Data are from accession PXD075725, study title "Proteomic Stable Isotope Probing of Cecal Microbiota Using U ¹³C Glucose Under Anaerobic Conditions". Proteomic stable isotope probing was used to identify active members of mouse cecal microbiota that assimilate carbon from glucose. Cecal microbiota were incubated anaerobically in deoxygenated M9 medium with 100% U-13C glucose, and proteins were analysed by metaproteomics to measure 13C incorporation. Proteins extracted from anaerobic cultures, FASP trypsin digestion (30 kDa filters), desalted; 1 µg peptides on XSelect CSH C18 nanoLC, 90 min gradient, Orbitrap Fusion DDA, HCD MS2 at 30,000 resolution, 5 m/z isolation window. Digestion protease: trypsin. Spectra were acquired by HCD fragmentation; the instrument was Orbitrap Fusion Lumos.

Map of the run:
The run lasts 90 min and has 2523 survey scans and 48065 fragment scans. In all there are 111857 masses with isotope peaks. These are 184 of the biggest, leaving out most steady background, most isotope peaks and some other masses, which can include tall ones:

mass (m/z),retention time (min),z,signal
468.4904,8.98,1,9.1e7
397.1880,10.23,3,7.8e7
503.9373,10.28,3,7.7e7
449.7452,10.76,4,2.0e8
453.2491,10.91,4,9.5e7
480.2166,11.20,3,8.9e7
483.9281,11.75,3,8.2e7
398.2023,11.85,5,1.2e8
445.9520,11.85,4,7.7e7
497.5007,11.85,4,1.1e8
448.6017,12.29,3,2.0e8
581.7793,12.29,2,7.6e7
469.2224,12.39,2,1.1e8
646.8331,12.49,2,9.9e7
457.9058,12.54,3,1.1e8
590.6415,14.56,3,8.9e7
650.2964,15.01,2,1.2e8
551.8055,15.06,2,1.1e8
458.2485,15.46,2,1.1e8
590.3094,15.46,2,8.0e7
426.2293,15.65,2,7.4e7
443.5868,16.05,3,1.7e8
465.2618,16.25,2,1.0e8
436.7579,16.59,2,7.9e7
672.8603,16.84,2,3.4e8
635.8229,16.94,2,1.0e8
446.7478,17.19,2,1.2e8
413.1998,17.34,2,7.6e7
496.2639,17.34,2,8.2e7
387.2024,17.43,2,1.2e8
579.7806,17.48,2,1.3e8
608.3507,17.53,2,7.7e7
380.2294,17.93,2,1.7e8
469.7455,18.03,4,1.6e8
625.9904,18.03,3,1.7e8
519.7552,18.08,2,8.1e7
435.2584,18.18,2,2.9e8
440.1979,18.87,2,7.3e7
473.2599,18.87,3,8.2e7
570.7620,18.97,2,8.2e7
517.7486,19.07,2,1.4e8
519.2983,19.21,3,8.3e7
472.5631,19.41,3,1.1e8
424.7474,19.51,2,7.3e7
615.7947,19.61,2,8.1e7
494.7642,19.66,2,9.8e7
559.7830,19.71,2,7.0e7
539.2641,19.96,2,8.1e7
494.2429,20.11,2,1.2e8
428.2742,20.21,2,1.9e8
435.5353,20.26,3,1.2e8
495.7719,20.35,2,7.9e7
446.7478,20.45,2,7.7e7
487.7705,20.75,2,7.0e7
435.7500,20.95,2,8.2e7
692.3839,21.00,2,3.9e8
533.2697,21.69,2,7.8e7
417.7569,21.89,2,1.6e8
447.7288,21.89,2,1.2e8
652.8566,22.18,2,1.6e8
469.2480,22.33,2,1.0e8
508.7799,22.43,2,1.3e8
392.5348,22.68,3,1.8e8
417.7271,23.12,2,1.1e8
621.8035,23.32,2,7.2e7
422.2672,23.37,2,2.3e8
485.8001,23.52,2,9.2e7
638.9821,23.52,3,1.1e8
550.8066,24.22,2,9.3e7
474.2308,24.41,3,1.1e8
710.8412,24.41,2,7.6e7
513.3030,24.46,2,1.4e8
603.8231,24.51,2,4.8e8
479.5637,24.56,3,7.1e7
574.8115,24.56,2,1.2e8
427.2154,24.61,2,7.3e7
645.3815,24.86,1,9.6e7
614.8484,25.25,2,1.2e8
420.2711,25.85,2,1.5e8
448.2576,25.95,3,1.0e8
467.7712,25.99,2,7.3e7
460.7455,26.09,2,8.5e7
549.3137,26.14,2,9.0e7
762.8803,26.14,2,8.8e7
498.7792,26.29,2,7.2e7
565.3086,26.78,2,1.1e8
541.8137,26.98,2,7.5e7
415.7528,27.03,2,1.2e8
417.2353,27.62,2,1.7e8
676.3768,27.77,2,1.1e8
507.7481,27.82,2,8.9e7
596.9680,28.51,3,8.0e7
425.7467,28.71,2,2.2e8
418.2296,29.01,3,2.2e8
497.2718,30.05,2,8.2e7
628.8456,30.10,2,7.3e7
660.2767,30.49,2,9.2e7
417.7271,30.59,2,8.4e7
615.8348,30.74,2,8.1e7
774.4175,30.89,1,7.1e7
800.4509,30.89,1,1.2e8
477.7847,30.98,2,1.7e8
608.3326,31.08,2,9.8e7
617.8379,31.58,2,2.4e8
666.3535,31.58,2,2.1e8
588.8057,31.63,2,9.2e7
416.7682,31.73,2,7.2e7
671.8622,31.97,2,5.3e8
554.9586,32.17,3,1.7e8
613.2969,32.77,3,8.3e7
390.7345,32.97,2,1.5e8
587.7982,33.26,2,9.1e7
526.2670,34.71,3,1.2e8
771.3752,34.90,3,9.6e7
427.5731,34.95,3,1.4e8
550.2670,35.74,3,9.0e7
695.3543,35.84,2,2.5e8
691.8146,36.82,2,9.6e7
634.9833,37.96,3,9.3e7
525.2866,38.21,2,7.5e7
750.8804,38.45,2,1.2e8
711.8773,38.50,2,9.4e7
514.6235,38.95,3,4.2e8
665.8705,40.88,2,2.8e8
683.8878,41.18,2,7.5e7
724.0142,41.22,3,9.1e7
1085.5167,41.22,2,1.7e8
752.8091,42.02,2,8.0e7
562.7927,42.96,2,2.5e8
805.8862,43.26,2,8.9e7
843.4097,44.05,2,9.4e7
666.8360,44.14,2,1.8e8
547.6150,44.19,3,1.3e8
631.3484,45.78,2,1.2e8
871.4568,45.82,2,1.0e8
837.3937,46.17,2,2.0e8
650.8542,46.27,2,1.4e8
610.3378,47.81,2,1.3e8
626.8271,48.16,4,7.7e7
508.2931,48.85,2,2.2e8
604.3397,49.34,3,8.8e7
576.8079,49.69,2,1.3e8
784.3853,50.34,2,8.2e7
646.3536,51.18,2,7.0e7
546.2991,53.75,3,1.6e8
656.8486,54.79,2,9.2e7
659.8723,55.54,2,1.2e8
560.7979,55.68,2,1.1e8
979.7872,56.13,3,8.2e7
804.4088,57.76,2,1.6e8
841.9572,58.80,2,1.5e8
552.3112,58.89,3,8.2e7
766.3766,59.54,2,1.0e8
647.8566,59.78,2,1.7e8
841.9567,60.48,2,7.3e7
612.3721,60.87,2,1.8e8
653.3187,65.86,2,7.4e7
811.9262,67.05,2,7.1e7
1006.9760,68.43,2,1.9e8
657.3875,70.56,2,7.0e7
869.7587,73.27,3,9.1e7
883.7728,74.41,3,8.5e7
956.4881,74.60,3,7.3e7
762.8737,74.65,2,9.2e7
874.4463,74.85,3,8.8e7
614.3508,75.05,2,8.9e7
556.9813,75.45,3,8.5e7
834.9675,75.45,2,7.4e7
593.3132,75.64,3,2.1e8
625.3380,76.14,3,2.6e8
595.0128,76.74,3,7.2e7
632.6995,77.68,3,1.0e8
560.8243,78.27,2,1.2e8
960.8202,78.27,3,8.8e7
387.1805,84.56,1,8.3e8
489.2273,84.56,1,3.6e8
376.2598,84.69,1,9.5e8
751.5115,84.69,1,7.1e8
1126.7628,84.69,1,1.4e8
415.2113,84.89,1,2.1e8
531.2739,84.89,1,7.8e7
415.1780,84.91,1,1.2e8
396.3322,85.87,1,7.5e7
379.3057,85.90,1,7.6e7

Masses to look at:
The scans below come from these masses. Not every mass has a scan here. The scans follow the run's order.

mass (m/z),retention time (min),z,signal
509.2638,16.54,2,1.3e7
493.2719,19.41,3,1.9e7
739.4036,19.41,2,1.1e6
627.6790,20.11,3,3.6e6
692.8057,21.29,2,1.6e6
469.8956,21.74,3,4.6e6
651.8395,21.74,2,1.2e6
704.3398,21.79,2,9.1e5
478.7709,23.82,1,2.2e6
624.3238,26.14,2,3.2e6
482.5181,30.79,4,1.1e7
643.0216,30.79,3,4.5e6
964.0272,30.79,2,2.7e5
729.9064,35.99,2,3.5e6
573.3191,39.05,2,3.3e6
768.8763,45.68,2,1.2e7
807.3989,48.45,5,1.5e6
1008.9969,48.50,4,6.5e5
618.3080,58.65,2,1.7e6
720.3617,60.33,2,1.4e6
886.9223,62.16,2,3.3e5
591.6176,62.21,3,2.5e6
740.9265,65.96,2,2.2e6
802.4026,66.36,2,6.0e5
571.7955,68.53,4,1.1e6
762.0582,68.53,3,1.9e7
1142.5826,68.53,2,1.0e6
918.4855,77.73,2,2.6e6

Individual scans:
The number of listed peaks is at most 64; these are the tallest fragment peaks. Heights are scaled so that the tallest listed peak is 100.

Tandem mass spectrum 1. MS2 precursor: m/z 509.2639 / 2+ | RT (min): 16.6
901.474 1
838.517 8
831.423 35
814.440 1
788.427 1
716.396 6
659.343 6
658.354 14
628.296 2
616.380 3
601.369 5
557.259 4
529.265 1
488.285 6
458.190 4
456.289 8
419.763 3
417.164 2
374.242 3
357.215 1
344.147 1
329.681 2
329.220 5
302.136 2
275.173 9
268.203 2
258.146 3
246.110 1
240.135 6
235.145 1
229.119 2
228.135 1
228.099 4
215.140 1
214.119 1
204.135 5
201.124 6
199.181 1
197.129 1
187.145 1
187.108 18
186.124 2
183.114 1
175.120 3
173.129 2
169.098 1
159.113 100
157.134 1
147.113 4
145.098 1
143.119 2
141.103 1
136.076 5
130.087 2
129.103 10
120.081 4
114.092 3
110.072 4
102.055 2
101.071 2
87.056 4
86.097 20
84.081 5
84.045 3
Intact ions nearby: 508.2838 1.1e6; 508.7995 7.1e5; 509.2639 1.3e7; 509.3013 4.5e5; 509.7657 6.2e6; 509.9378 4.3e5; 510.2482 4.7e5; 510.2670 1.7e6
Fragment matches: y(1) +K 147.11; y(2) +G 204.14; y(3) +A 275.17; y(4) +V 374.24; y(5) +N 488.29; y(6) +I 601.37; y(7) +D 716.40; y(8) +D 831.42; b(2) +SV 187.11; b(3) +D 302.14; b(4) +D 417.16; y(1)-H2O 129.10; y(1)-NH3 130.09; y(2)-H2O 186.12; y(3)-NH3 258.15; y(4)-NH3 357.22; b(2)-H2O 169.10; a(2) 159.11; internal DI-CO 201.12; internal NV 214.12; internal IN 228.14; internal DI 229.12; internal DDI 344.15; internal DDIN 458.19; imm K-NH3 84.08; imm L/I 86.10; imm N 87.06
Best candidate: SVDDINVAGK, very high, 99%

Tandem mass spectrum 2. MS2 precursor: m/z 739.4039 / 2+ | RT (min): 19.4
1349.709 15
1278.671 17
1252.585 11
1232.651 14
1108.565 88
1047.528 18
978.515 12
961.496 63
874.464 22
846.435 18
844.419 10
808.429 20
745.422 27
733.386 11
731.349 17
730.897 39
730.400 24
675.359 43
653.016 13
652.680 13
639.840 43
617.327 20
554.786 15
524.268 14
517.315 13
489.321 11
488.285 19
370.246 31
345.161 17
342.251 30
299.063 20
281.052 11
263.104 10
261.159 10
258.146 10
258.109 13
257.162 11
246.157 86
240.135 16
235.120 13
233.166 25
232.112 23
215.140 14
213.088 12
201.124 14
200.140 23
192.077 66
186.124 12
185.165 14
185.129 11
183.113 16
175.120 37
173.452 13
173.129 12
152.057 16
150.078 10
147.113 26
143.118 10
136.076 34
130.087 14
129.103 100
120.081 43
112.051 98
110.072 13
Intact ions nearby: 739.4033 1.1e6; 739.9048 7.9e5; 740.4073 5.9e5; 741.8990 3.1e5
Fragment matches: y(1) +R 175.12; y(2) +A 246.16; y(4) +LE 488.29; y(5) +E 617.33; y(6) +K 745.42; y(7) +E 874.46; y(8) +S 961.50; y(9) +F 1108.57; y(9)^2+ 554.79; y(11) +GI 1278.67; y(11)^2+ 639.84; y(12) +A 1349.71; y(12)^2+ 675.36; b(2) +KA 200.14; b(3) +G 257.16; b(4) +I 370.25; b(5) +F 517.32; b(7) +SE 733.39; b(11) 1232.65; b(2)-NH3 183.11; b(3)-NH3 240.14; a(4) 342.25; a(5) 489.32; precursor-H2O^2+ 730.40; precursor-NH3^2+ 730.90; internal IF-CO 233.17; internal EK 258.15; internal IF 261.16; imm F 120.08
Best candidate: KAGIFSEKELEAR, very high, 99%

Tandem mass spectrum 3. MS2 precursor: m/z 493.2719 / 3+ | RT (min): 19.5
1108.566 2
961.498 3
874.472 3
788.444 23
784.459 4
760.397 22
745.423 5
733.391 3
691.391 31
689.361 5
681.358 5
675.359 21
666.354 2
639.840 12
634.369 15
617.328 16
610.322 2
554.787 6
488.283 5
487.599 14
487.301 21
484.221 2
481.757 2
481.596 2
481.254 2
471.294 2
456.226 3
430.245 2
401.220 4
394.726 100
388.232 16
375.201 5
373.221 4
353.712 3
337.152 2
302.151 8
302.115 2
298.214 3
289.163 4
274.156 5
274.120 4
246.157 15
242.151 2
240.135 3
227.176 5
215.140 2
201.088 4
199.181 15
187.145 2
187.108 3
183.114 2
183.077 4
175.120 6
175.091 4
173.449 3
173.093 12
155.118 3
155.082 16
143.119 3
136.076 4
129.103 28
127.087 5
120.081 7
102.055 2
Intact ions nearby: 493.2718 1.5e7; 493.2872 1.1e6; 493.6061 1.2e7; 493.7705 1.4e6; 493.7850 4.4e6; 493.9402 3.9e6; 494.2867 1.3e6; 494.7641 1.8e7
Same neutral mass as scan 2, in a different charge state and at about the same time. Recurring here: that scan's y(5), y(6), y(7), y(8), y(9), y(9)^2+, y(11)^2+ and y(12)^2+.
Fragment matches: y(1) +R 175.12; y(2) +A 246.16; y(3) +E 375.20; y(4) +L 488.28; y(5) +E 617.33; y(6) +K 745.42; y(7) +E 874.47; y(8) +S 961.50; y(8)^2+ 481.25; y(9) +F 1108.57; y(9)^2+ 554.79; y(11)^2+ +GI 639.84; y(12)^2+ +A 675.36; b(7) 733.39; y(12)-H2O^2+ 666.35; b(2)-NH3 183.11; b(3)-NH3 240.14; precursor-NH3^3+ 487.60; internal AGI 242.15; imm E 102.06; imm F 120.08; y(8)^2+ iso1 481.76
Best candidate: KAGIFSEKELEAR, very high, 99%

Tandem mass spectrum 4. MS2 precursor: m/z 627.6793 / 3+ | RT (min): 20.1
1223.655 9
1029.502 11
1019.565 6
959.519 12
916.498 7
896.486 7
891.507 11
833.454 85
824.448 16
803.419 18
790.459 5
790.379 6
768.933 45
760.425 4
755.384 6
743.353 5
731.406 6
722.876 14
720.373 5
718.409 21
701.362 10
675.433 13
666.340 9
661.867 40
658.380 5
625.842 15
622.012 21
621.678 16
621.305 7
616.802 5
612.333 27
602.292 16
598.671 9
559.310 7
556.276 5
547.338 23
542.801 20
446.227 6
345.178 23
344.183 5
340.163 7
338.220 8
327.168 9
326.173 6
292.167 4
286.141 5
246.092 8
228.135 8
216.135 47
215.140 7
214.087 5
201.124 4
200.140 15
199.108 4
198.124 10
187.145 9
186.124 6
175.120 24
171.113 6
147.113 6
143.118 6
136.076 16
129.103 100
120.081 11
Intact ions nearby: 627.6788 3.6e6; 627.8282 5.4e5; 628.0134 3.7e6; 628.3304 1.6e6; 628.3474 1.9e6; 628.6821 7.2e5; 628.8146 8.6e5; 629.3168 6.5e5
Fragment matches: no ion series assigned
Best candidate: unidentified

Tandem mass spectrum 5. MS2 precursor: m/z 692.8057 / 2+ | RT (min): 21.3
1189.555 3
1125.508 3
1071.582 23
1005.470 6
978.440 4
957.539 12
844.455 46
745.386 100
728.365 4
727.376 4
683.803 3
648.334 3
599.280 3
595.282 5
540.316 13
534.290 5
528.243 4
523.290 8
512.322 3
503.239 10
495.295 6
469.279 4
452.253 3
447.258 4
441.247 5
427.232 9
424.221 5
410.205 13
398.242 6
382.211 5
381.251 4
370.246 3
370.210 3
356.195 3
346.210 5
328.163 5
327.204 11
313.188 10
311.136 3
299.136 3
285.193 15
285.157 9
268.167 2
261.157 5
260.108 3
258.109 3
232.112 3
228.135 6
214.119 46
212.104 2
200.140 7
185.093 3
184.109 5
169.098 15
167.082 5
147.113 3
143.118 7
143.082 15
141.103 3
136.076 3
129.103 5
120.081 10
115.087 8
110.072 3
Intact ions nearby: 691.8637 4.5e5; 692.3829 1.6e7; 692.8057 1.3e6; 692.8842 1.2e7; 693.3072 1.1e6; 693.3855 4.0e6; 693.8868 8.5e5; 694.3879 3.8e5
Fragment matches: y(1) +K 147.11; y(2) +N 261.16; y(9) 978.44; y(10) +F 1125.51; b(2) +QM 260.11; y(1)-H2O 129.10; a(2) 232.11; precursor-H2O^2+ 683.80; imm F 120.08
Best candidate: QMFGDTDETVNK, high, 90%
Looks chimeric with: AAAVNIVPNSTGAAK [z=2] - b(2) 143.08; b(3) 214.12; b(4) 313.19; y(4) 346.21; b(5) 427.23; y(5) 447.26; y(6) 534.29; b(6) 540.32; y(7) 648.33; y(8) 745.39; y(9) 844.46; y(10) 957.54; y(11) 1071.58

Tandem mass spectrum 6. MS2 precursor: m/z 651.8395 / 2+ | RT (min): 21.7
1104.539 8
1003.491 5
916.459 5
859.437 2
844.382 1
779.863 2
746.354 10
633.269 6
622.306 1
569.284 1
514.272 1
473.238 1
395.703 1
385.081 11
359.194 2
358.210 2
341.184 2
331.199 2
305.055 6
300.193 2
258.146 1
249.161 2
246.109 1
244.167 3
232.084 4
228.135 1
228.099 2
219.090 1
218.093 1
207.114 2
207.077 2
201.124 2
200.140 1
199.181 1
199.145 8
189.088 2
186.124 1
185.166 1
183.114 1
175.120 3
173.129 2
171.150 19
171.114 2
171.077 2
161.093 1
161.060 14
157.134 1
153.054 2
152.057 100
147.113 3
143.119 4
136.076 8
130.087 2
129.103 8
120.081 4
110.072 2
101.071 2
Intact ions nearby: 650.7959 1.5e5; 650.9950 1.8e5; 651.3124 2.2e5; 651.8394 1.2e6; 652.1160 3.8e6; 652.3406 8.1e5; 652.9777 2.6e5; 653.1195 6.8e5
Fragment matches: y(1) +K 147.11; y(2) +P 244.17; y(3) +N 358.21; y(4) +D 473.24; y(5) +C[Carbamidomethyl] 633.27; y(6) +I 746.35; y(7) +I 859.44; y(8) +G 916.46; y(9) +S 1003.49; y(10) +T 1104.54; b(2) +VV 199.15; b(3) +T 300.19; y(1)-H2O 129.10; y(1)-NH3 130.09; y(3)-NH3 341.18; a(2) 171.15; internal TSG-H2O 228.10; internal TSG 246.11; internal SGI 258.15; internal TSGI 359.19
Best candidate: VVTSGIIC[Carbamidomethyl]DNPK, very high, 99%

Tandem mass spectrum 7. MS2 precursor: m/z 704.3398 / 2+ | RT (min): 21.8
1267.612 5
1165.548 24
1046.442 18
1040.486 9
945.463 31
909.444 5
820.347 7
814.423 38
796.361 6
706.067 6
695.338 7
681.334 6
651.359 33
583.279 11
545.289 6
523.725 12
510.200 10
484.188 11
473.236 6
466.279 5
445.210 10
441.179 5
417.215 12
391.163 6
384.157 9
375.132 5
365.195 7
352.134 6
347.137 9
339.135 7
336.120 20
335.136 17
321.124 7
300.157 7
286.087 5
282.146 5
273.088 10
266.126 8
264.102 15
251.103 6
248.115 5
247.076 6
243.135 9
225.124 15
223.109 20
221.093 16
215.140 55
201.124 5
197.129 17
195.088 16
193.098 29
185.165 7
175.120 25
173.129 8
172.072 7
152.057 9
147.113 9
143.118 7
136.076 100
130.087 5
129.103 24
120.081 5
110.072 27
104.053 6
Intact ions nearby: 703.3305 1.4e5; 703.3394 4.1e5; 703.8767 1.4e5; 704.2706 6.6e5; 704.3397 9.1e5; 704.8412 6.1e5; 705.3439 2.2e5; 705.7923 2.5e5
Fragment matches: y(1) +K 147.11; y(3) +YR 466.28; y(5) +GQ 651.36; y(6) +Y 814.42; y(7) +M 945.46; y(7)^2+ 473.24; y(9) +GY 1165.55; y(9)^2+ 583.28; b(2) +EI 243.14; b(3) +G 300.16; y(1)-H2O 129.10; y(1)-NH3 130.09; b(2)-H2O 225.12; b(3)-H2O 282.15; b(4)-H2O 445.21; a(2) 215.14; precursor-H2O^2+ 695.34; internal GY-CO 193.10; internal GY 221.09; internal GYM 352.13; imm M 104.05; imm Y 136.08
Best candidate: EIGYMYGQYRK, very high, 98%
Looks chimeric with: HGAVMIDNSSAFR [z=2] - y(1) 175.12; b(2) 195.09; b(3) 266.13; b(4) 365.20; y(6) 681.33; y(7) 796.36; y(8) 909.44; y(9) 1040.49; y(12) 1267.61

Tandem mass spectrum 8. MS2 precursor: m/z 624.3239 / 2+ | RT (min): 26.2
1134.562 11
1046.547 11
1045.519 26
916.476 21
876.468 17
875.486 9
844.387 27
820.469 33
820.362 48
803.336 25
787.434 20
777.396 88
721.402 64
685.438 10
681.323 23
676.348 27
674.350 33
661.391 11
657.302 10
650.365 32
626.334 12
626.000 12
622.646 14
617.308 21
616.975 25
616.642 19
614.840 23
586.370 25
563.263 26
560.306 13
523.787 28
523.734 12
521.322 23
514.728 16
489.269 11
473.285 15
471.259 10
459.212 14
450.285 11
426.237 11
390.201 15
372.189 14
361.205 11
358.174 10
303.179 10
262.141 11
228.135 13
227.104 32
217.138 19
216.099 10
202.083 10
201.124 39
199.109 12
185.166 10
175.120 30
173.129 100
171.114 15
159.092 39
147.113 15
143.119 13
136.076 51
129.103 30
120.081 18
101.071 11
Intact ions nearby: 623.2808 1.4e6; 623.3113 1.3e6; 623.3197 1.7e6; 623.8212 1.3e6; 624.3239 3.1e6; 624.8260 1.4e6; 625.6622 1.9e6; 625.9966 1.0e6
Fragment matches: y(1) +R 175.12; y(3) +GA 303.18; y(5) +ME 563.26; y(6) +I 676.35; y(7) +T 777.40; y(8) +V 876.47; y(11) +GSN 1134.56; b(2) +IG 171.11; b(4) +SN 372.19; b(5) +V 471.26; a(2) 143.12
Best candidate: IGSNVTIMEGAR, very high, 99%

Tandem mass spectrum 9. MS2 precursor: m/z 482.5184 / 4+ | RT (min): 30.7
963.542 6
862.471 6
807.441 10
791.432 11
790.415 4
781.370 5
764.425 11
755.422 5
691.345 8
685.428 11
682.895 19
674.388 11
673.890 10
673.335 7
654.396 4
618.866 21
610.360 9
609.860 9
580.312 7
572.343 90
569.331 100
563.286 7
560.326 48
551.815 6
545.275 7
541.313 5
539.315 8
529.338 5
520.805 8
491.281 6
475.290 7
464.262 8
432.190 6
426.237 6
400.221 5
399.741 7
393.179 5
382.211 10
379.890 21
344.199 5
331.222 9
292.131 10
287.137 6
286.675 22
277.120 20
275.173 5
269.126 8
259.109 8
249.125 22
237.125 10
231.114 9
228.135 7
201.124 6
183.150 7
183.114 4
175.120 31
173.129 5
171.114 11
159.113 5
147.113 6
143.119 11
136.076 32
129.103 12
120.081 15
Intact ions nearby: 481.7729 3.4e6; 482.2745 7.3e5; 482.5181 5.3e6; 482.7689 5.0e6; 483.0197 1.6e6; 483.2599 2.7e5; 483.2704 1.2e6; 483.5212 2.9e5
Fragment matches: y(1) +R 175.12; y(2) +R 331.22; y(6)^2+ 399.74; y(7)^2+ +E 464.26; y(8)^2+ +I 520.81; y(9)^2+ +P 569.33; y(9)^3+ 379.89; y(10)^2+ +V 618.87; y(11)^2+ +Q 682.90; y(12)^2+ +Y 764.43; b(2) +IG 171.11; b(3) +G 228.14; b(5) +AT 400.22; b(6) +Y 563.29; b(7) +Q 691.35; b(8) +V 790.42; y(9)-H2O^2+ 560.33; y(10)-H2O^2+ 609.86; y(11)-H2O^2+ 673.89; y(11)-NH3^2+ 674.39; y(12)-H2O^2+ 755.42; b(5)-H2O 382.21; b(6)-H2O 545.28; b(7)-H2O 673.34; a(2) 143.12; internal GGAT 287.14; internal YQ 292.13; internal TYQ 393.18; imm Y 136.08; y(10)-H2O^2+ iso1 610.36
Best candidate: IGGATYQVPIEVRPDRR, very high, 99%

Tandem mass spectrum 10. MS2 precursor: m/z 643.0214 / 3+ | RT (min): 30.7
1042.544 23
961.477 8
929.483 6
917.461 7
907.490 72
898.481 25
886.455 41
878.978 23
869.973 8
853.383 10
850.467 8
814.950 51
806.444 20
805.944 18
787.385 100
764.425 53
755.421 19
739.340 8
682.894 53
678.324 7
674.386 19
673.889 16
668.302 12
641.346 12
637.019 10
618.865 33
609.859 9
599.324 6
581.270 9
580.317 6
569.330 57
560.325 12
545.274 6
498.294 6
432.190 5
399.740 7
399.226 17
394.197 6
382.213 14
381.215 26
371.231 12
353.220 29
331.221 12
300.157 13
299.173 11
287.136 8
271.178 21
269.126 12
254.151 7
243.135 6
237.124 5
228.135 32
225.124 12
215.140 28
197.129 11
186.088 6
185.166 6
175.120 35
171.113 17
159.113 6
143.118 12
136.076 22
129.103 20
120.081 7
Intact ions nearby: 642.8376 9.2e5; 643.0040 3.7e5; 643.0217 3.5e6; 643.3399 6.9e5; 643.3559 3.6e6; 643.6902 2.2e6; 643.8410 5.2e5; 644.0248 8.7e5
Same neutral mass as scan 9, at another charge and at about the same time. Recurring here: that scan's b(3), y(1), y(2), y(6)^2+, y(9)^2+, y(10)^2+, y(11)^2+ and y(12)^2+.
Fragment matches: y(1) +R 175.12; y(2) +R 331.22; y(6)^2+ 399.74; y(9)^2+ +PIE 569.33; y(10)^2+ +V 618.87; y(11)^2+ +Q 682.89; y(12)^2+ +Y 764.43; y(13)^2+ +T 814.95; y(14)^2+ +A 850.47; y(15)^2+ +G 878.98; y(16)^2+ +G 907.49; b(2) +IG 171.11; b(3) +G 228.14; b(4) +A 299.17; y(9)-H2O^2+ 560.33; y(10)-H2O^2+ 609.86; y(11)-H2O^2+ 673.89; y(11)-NH3^2+ 674.39; y(12)-H2O^2+ 755.42; y(13)-H2O^2+ 805.94; y(13)-NH3^2+ 806.44; y(15)-H2O^2+ 869.97; y(16)-H2O^2+ 898.48; b(5)-H2O 382.21; b(6)-H2O 545.27; a(2) 143.12; a(4) 271.18; precursor-H2O^3+ 637.02; internal GGA 186.09; internal VP 197.13; internal IE-CO 215.14; internal IE-H2O 225.12; internal IE 243.14; internal GGAT 287.14; imm Y 136.08
Best candidate: IGGATYQVPIEVRPDRR, very high, 99%

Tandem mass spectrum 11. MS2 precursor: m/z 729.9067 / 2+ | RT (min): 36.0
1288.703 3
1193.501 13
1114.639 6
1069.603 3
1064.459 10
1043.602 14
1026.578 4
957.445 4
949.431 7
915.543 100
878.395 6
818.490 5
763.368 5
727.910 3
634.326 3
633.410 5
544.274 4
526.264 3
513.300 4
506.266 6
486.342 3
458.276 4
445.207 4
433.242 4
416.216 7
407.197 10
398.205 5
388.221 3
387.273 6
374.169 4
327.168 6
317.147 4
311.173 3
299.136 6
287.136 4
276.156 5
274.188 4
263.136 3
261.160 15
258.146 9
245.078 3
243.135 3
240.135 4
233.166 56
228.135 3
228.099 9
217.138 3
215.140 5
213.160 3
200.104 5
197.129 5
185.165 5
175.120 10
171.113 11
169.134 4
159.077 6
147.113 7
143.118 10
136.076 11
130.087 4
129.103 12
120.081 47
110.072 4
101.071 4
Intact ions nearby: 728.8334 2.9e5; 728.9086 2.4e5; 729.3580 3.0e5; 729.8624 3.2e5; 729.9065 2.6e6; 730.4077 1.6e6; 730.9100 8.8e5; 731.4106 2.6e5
Fragment matches: y(1) +R 175.12; y(2) +V 274.19; y(3) +I 387.27; y(4) +V 486.34; y(5) +F 633.41; y(7) +GQ 818.49; y(8) +P 915.54; y(8)^2+ 458.28; y(9) +Q 1043.60; y(10) +A 1114.64; y(12) +SS 1288.70; b(2) +VA 171.11; b(3) +S 258.15; b(5) +SA 416.22; b(6) +Q 544.27; y(9)-NH3 1026.58; b(3)-H2O 240.14; b(4)-H2O 327.17; b(5)-H2O 398.21; b(6)-H2O 526.26; a(2) 143.12; a(5) 388.22; internal AS 159.08; internal VI-CO 185.17; internal AQ 200.10; internal VI 213.16; internal SAQ 287.14; internal ASSA 317.15; internal SSAQ 374.17; imm Q 101.07; imm F 120.08
Best candidate: VASSAQPGQFVIVR, very high, 99%

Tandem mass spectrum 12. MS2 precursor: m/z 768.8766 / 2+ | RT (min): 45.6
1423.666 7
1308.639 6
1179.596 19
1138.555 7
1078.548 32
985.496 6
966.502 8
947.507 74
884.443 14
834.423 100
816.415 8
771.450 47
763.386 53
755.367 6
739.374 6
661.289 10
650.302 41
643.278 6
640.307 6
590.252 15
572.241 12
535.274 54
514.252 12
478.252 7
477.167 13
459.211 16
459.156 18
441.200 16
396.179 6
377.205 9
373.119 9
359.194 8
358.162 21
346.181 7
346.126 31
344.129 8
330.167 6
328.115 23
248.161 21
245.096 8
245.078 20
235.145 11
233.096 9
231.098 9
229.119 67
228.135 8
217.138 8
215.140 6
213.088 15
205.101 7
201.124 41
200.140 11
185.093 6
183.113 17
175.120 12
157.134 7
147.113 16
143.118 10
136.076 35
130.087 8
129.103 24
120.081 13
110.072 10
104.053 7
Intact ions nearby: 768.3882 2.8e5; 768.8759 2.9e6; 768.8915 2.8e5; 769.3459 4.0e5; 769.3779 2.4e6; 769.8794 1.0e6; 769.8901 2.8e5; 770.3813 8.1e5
Fragment matches: y(1) +K 147.11; y(2) +T 248.16; y(3) +E 377.21; y(4) +T 478.25; y(5) +G 535.27; y(6) +D 650.30; y(7) +L 763.39; y(8) +A 834.42; y(9) +L 947.51; y(10) +M 1078.55; y(11) +T 1179.60; y(12) +E 1308.64; y(13) +D 1423.67; b(2) +ID 229.12; b(3) +E 358.16; b(4) +T 459.21; b(5) +M 590.25; y(1)-H2O 129.10; y(1)-NH3 130.09; y(3)-H2O 359.19; y(8)-H2O 816.42; b(4)-H2O 441.20; b(5)-H2O 572.24; a(2) 201.12; a(3) 330.17; internal TM-CO 205.10; internal ET-H2O 213.09; internal ET 231.10; internal TM 233.10; internal DE 245.08; internal DET-H2O 328.12; internal DET 346.13; internal TML 346.18; internal DETM 477.17; imm M 104.05
Best candidate: IDETMLALDGTETK, very high, 99%

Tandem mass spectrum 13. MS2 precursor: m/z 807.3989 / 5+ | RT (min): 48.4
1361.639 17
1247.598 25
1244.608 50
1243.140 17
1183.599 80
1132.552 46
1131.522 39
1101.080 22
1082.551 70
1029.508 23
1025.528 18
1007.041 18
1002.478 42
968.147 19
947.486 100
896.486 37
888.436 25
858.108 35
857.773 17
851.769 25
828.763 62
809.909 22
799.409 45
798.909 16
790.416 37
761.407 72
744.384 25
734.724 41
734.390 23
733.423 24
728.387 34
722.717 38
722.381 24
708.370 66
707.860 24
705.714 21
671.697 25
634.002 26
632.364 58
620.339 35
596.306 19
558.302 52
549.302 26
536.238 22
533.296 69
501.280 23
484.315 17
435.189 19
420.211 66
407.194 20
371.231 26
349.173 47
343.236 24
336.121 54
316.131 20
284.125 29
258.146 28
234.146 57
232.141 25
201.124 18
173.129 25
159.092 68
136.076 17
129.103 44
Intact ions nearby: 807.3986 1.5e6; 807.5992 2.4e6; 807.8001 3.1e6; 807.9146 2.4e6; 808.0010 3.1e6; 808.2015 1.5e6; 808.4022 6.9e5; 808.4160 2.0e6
Fragment matches: y(2) +SK 234.15; y(3) +D 349.17; y(4) +A 420.21; y(5) +L 533.30; y(6) +V 632.36; y(7) +E 761.41; y(8) +W 947.49; y(11) +DGQ 1247.60; y(12) +N 1361.64; b(16)^3+ 596.31; b(17)^3+ +I 634.00; b(18)^2+ +I 1007.04; b(18)^3+ 671.70; b(20)^2+ +TS 1101.08; b(20)^3+ 734.39; b(22)^3+ +PA 790.42; b(23)^3+ +D 828.76; b(24)^3+ +S 857.77; b(29)^3+ 1029.51; y(1)-H2O 129.10; y(5)-H2O^2+ 258.15; y(7)-NH3 744.38; internal PAD 284.13; internal WE 316.13; imm Y 136.08; imm W 159.09; b(20)^3+ iso1 734.72; b(24)^3+ iso1 858.11
Best candidate: YTKPGHRPIAAINDDHIITSPADSTNDGQWEVLADSK, high, 90%
Looks chimeric with: TVGILENGSWGPTAGR [z=2] - b(2) 201.12; y(2) 232.14; b(4) 371.23; b(5) 484.32; y(5) 501.28; y(6) 558.30; y(9) 888.44; y(10) 1002.48; y(11) 1131.52; y(12) 1244.61

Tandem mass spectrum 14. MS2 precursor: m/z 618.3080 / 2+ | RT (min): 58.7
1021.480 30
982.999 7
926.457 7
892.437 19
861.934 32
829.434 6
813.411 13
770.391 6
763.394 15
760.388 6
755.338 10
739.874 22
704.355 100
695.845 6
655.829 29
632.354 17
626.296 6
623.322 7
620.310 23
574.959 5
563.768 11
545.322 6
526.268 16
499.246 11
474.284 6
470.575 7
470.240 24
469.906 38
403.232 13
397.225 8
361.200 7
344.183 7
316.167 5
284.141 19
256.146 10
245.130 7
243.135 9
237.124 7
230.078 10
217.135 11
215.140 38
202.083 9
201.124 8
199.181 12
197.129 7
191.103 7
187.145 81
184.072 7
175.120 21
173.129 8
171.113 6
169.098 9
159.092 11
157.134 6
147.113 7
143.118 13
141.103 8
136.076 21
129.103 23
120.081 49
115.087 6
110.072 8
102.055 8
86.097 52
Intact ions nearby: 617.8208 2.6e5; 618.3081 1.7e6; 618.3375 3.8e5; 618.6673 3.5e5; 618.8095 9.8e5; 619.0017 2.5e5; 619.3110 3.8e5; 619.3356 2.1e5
Fragment matches: y(1) +R 175.12; y(2) +W 361.20; y(3) +L 474.28; y(4) +A 545.32; y(5) +S 632.35; y(6) +M 763.39; y(7) +E 892.44; y(8) +E 1021.48; b(2) +TL 215.14; b(3) +E 344.18; b(2)-H2O 197.13; a(2) 187.15; imm L/I 86.10; imm E 102.06; imm W 159.09
Best candidate: TLEEMSALWR, very high, 99%

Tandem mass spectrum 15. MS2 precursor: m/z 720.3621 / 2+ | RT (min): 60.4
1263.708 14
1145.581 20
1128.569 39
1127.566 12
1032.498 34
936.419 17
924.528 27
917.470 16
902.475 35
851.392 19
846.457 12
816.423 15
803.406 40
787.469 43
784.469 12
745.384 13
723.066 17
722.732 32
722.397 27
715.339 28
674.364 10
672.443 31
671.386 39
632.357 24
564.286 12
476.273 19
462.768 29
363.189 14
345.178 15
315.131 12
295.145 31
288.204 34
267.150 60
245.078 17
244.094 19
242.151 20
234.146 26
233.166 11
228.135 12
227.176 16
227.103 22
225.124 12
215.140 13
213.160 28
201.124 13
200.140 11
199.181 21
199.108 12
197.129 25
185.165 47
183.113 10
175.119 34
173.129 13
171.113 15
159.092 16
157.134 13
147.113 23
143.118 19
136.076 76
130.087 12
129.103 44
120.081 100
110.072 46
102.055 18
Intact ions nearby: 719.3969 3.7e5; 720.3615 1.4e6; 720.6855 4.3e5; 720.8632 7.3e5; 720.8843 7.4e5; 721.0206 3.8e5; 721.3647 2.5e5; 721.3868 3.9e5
Fragment matches: y(1) +R 175.12; y(2) +I 288.20; y(6) 745.38; y(7) +A 816.42; y(8) +T 917.47; y(9) +D 1032.50; y(10) +I 1145.58; b(2) +FF 295.15; y(10)-H2O 1127.57; y(10)-H2O^2+ 564.29; a(2) 267.15; imm E 102.06; imm F 120.08
Best candidate: FFIDTANVEDIR, moderate, 70% or FFIDTANVDEIR, very low, 30%
More than one sequence is compatible with the scan.

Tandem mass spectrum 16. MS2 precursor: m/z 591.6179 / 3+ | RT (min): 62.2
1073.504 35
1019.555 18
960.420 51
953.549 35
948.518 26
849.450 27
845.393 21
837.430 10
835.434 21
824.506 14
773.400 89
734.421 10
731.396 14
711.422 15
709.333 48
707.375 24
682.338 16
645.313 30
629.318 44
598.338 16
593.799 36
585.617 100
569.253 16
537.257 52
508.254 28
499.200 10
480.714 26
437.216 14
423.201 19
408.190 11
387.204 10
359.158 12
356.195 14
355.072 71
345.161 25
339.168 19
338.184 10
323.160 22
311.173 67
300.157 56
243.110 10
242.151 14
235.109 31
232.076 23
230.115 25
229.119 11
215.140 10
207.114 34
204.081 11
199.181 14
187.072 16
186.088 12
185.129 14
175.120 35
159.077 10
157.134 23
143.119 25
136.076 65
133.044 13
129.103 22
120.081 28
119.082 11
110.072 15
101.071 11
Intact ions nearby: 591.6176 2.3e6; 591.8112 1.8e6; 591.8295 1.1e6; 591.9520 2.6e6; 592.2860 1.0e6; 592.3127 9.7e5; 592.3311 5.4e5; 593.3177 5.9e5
Fragment matches: y(1) +R 175.12; y(3) +FD 437.22; y(4) +A 508.25; y(5) +H 645.31; y(5)^2+ 323.16; y(7) +AE 845.39; y(7)^2+ 423.20; y(8) +D 960.42; y(8)^2+ 480.71; y(9) +I 1073.50; y(9)^2+ 537.26; y(10)^2+ +I 593.80; y(11)^2+ +A 629.32; y(12)^2+ +C[Carbamidomethyl] 709.33; b(2) +QG 186.09; b(3) +G 243.11; b(4) +I 356.20; b(4)-H2O 338.18; b(4)-NH3 339.17; b(5)-NH3 499.20; b(6)-H2O 569.25; b(7)-H2O 682.34; a(1) 101.07; precursor-H2O^3+ 585.62; internal AI-CO 157.13; internal DA-CO 159.08; internal AI 185.13; internal DA 187.07; internal C[Carbamidomethyl]A-CO 204.08; internal ID 229.12; internal C[Carbamidomethyl]A 232.08; internal IDA 300.16; internal IC[Carbamidomethyl]A 345.16; imm H 110.07; imm F 120.08; imm C(cam) 133.04
Best candidate: QGGIC[Carbamidomethyl]AIIDAEHAFDR, very high, 99%

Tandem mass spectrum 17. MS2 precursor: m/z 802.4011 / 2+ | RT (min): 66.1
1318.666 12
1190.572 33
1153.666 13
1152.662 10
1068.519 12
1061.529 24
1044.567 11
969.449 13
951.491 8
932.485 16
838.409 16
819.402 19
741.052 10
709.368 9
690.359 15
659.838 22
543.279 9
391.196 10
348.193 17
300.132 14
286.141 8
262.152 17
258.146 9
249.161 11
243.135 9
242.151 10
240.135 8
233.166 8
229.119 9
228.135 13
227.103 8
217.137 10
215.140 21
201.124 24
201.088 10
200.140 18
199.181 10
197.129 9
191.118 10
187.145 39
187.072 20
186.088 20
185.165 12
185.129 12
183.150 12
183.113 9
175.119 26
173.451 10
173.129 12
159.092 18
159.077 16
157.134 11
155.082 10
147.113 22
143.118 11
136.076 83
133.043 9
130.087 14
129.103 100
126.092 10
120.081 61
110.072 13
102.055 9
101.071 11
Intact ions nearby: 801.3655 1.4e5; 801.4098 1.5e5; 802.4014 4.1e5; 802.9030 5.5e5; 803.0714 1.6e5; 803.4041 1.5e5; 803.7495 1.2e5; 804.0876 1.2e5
Fragment matches: y(1) +R 175.12; y(2) +S 262.15; y(3) +E 391.20; y(5) +WI 690.36; y(6) +E 819.40; y(7) +I 932.49; y(8) +E 1061.53; y(9) +E 1190.57; y(10) +K 1318.67; y(10)^2+ 659.84; y(11)^2+ +V 709.37; b(2) +DA 187.07; b(3) +V 286.14; b(5) +KE 543.28; a(2) 159.08; a(3) 258.15; imm E 102.06; imm W 159.09
Best candidate: DAVKEEIEWIESR, very high, 99%

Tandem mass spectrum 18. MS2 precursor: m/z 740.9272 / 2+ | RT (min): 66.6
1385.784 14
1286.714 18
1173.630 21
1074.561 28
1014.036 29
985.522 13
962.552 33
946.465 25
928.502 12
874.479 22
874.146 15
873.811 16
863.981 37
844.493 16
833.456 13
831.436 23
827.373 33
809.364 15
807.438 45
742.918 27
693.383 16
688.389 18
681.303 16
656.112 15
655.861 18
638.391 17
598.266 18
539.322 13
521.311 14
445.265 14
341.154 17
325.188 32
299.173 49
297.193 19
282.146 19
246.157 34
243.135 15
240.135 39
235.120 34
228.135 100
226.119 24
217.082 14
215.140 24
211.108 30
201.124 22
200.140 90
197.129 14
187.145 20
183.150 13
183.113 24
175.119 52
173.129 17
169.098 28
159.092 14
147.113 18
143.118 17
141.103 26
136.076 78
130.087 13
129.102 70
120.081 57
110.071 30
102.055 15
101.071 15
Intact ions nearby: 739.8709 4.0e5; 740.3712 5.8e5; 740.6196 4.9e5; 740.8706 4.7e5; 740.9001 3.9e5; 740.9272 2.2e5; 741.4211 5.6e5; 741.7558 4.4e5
Fragment matches: no ion series assigned
Best candidate: unassigned

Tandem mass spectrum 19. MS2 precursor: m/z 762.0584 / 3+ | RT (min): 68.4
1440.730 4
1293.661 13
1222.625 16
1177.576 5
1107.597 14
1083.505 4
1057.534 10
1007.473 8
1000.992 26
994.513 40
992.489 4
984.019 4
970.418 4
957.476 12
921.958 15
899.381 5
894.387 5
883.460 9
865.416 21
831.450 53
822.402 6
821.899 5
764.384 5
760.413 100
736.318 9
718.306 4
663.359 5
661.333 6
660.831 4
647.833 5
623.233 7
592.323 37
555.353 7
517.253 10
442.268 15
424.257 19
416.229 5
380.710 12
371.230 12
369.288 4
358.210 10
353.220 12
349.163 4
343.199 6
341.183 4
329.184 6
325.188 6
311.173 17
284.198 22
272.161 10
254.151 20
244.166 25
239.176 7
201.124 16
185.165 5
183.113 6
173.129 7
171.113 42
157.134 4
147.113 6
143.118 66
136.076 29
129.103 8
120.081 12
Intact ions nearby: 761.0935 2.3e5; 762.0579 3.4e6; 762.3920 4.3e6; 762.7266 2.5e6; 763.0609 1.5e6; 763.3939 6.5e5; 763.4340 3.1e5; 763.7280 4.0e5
Fragment matches: y(1) +K 147.11; y(2) +P 244.17; y(3) +N 358.21; y(5) +PH 592.32; y(6) +A 663.36; y(7) +P 760.41; y(7)^2+ 380.71; y(8) +A 831.45; y(8)^2+ 416.23; y(9) +Y 994.51; y(10) +L 1107.60; y(11) +D 1222.63; y(12) +A 1293.66; y(13) +F 1440.73; y(14)^2+ +S 764.38; y(15)^2+ +D 821.90; y(16)^2+ +S 865.42; y(17)^2+ +L 921.96; y(18)^2+ +A 957.48; y(19)^2+ +S 1000.99; y(20)^2+ +I 1057.53; b(2) +AV 171.11; b(3) +I 284.20; b(4) +S 371.23; b(5) +A 442.27; b(6) +L 555.35; b(12) 1177.58; y(1)-H2O 129.10; y(3)-NH3 341.18; b(4)-H2O 353.22; b(5)-H2O 424.26; a(2) 143.12; internal IS-CO 173.13; internal IS-H2O 183.11; internal IS 201.12; internal ISA-H2O 254.15; internal ISA 272.16; internal PHN 349.16; internal PAPHN 517.25; imm F 120.08; imm Y 136.08; y(15)^2+ iso1 822.40
Best candidate: AVISALSDSFADLYAPAPHNPK, very high, 99%

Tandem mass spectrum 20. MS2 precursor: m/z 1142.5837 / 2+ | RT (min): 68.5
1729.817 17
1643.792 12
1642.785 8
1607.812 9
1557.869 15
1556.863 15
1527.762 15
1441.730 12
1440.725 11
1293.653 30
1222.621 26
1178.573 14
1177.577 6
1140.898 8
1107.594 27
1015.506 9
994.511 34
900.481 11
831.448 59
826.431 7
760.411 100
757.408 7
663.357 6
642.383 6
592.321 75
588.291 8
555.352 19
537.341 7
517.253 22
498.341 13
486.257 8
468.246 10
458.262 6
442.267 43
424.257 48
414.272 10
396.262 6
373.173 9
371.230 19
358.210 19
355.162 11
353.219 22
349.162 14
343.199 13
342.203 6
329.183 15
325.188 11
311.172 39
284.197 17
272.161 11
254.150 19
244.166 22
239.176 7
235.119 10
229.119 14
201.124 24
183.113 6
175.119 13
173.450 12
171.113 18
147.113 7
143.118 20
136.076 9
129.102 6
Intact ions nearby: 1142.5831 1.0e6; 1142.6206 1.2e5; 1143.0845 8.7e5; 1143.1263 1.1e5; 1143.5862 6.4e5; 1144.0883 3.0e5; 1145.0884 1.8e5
Same neutral mass as scan 19, in a different charge state and at about the same time. Shared peaks include that scan's y(6), y(7), y(8), y(9), y(10), y(11), y(12) and y(13).
Fragment matches: y(1) +K 147.11; y(2) +P 244.17; y(3) +N 358.21; y(5) +PH 592.32; y(6) +A 663.36; y(7) +P 760.41; y(8) +A 831.45; y(9) +Y 994.51; y(10) +L 1107.59; y(11) +D 1222.62; y(12) +A 1293.65; y(13) +F 1440.73; y(14) +S 1527.76; y(15) +D 1642.79; y(16) +S 1729.82; b(2) +AV 171.11; b(3) +I 284.20; b(4) +S 371.23; b(5) +A 442.27; b(6) +L 555.35; b(7) +S 642.38; b(8) +D 757.41; b(12) 1177.58; y(1)-H2O 129.10; b(4)-H2O 353.22; b(5)-H2O 424.26; b(6)-H2O 537.34; b(9)-H2O 826.43; a(2) 143.12; a(5) 414.27; internal IS-H2O 183.11; internal IS 201.12; internal DL 229.12; internal PH 235.12; internal ISA-H2O 254.15; internal ISA 272.16; internal PHN 349.16; internal PAPHN 517.25; imm Y 136.08; y(13) iso1 1441.73; y(15) iso1 1643.79
Best candidate: AVISALSDSFADLYAPAPHNPK, very high, 99%

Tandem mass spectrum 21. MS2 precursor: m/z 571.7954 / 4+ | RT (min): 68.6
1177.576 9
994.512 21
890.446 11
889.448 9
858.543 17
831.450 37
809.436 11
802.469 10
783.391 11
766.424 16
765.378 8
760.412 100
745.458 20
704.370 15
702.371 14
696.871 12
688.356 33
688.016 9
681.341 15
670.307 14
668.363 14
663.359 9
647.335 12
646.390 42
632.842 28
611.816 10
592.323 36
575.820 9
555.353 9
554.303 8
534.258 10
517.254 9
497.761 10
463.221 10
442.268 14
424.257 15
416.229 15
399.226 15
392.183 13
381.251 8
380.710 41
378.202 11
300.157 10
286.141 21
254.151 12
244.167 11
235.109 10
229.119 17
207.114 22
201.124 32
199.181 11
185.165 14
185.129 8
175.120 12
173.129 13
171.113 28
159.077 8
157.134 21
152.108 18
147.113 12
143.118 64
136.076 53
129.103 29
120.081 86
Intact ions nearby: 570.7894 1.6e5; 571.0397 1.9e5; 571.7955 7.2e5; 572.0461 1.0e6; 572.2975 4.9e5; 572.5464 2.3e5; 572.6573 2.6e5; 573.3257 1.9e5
The same neutral mass as scan 20, at another charge and at about the same time. Shared peaks include scan 20's b(12), y(1), y(2), y(5), y(6), y(7), y(8) and y(9).
Fragment matches: y(1) +K 147.11; y(2) +P 244.17; y(5) +PHN 592.32; y(6) +A 663.36; y(7) +P 760.41; y(7)^2+ 380.71; y(8) +A 831.45; y(8)^2+ 416.23; y(9) +Y 994.51; y(9)^2+ 497.76; y(10)^2+ +L 554.30; y(11)^2+ +D 611.82; y(12)^2+ +A 647.34; b(2) +AV 171.11; b(5) +ISA 442.27; b(6) +L 555.35; b(12) 1177.58; y(1)-H2O 129.10; b(5)-H2O 424.26; a(2) 143.12; internal AL-CO 157.13; internal SA 159.08; internal IS-CO 173.13; internal AL 185.13; internal IS 201.12; internal SF-CO 207.11; internal DL 229.12; internal SF 235.11; internal ADL 300.16; internal DLY 392.18; internal ADLY 463.22; internal PAPHN 517.25; imm F 120.08; imm Y 136.08
Best candidate: AVISALSDSFADLYAPAPHNPK, very high, 99%

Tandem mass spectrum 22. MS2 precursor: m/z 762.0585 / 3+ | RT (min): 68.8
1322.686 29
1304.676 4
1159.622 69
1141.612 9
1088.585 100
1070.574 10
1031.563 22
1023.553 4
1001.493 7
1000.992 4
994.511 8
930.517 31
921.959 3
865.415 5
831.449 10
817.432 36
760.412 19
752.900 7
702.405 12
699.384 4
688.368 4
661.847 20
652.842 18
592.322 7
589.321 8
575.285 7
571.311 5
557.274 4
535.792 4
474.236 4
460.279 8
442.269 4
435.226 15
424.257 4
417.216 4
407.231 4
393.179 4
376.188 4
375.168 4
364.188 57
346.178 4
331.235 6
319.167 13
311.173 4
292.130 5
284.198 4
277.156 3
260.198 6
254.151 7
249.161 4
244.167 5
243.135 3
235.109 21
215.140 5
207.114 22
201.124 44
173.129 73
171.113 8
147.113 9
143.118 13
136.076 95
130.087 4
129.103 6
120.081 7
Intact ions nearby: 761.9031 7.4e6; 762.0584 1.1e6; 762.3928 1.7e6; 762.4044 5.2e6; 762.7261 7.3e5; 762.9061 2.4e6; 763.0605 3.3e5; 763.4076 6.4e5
Same precursor as scan 19 and at about the same time. Shared peaks include scan 19's y(2), y(5), y(7), y(8), y(9), y(16)^2+, y(17)^2+ and y(19)^2+.
Fragment matches: y(1) +K 147.11; y(2) +P 244.17; y(5) +PHN 592.32; y(7) +PA 760.41; y(8) +A 831.45; y(9) +Y 994.51; y(16)^2+ 865.42; y(17)^2+ +L 921.96; y(19)^2+ +SA 1000.99; b(2) +AV 171.11; b(3) +I 284.20; b(5) +SA 442.27; y(1)-H2O 129.10; y(1)-NH3 130.09; b(5)-H2O 424.26; a(2) 143.12; imm F 120.08; imm Y 136.08; y(19)^2+ iso1 1001.49
Best candidate: AVISALSDSFADLYAPAPHNPK, high, 90%
Looks chimeric with: SLYAGTLDLEEALK [z=2] - b(2) 201.12; y(2) 260.20; y(3) 331.24; b(3) 364.19; b(4) 435.23; y(4) 460.28; y(5) 589.32; y(6) 702.41; y(7) 817.43; y(8) 930.52; y(9) 1031.56; y(10) 1088.59; y(11) 1159.62; y(12) 1322.69

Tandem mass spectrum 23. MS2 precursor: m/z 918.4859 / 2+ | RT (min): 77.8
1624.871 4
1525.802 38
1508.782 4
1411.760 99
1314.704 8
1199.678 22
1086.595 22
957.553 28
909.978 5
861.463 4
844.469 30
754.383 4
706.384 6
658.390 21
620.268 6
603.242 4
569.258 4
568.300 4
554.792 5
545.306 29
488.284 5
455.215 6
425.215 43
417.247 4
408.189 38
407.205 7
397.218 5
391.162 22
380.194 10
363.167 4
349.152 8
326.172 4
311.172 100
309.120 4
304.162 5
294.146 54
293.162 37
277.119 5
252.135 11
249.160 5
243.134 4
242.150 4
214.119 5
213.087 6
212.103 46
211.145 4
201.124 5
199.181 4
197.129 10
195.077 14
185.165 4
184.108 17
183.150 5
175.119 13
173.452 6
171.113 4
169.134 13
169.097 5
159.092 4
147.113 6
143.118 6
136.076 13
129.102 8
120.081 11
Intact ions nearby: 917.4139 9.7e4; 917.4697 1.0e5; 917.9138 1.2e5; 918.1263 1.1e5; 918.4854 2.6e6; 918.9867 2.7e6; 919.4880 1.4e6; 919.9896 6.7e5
Fragment matches: y(1) +R 175.12; y(2) +E 304.16; y(3) +L 417.25; y(4) +A 488.28; y(5) +G 545.31; y(6) +I 658.39; y(7) +W 844.47; y(8) +L 957.55; y(9) +E 1086.60; y(10) +L 1199.68; y(11) +D 1314.70; y(12) +P 1411.76; y(12)^2+ 706.38; y(13) +N 1525.80; y(14) +V 1624.87; y(15)^2+ +P 861.46; b(2) +NP 212.10; b(3) +V 311.17; b(4) +N 425.22; y(13)-NH3 1508.78; b(2)-NH3 195.08; b(3)-H2O 293.16; b(3)-NH3 294.15; b(4)-H2O 407.21; b(4)-NH3 408.19; b(6)-NH3 620.27; a(2) 184.11; a(4) 397.22; precursor-NH3^2+ 909.98; internal IG-CO 143.12; internal PV-CO 169.13; internal IG 171.11; internal PV 197.13; internal PD 213.09; internal VN 214.12; internal IGA 242.15; internal LE 243.13; internal PDL 326.17; internal PDLE 455.22; internal PDLEL 568.30; internal PDLELW 754.38; imm W 159.09
Best candidate: NPVNPDLELWIGALER, very high, 99%

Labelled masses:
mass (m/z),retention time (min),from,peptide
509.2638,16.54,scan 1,SVDDINVAGK
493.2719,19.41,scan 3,KAGIFSEKELEAR
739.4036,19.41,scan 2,KAGIFSEKELEAR
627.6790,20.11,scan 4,unknown
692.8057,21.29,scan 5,QMFGDTDETVNK
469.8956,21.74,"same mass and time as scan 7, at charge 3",EIGYMYGQYRK
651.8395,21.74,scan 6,VVTSGIIC[Carbamidomethyl]DNPK
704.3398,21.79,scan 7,EIGYMYGQYRK
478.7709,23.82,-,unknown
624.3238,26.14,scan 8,IGSNVTIMEGAR
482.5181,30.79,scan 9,IGGATYQVPIEVRPDRR
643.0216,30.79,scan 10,IGGATYQVPIEVRPDRR
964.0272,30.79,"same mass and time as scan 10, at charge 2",IGGATYQVPIEVRPDRR
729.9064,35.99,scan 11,VASSAQPGQFVIVR
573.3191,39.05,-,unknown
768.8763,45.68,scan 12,IDETMLALDGTETK
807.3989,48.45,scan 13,YTKPGHRPIAAINDDHIITSPADSTNDGQWEVLADSK
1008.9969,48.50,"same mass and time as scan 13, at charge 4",YTKPGHRPIAAINDDHIITSPADSTNDGQWEVLADSK
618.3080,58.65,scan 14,TLEEMSALWR
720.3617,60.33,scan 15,FFIDTANVEDIR (uncertain)
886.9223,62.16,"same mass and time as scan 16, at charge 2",QGGIC[Carbamidomethyl]AIIDAEHAFDR
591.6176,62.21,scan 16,QGGIC[Carbamidomethyl]AIIDAEHAFDR
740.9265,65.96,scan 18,unknown
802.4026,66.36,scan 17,DAVKEEIEWIESR
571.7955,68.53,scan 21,AVISALSDSFADLYAPAPHNPK
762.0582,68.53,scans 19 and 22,AVISALSDSFADLYAPAPHNPK
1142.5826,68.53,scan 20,AVISALSDSFADLYAPAPHNPK
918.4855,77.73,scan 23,NPVNPDLELWIGALER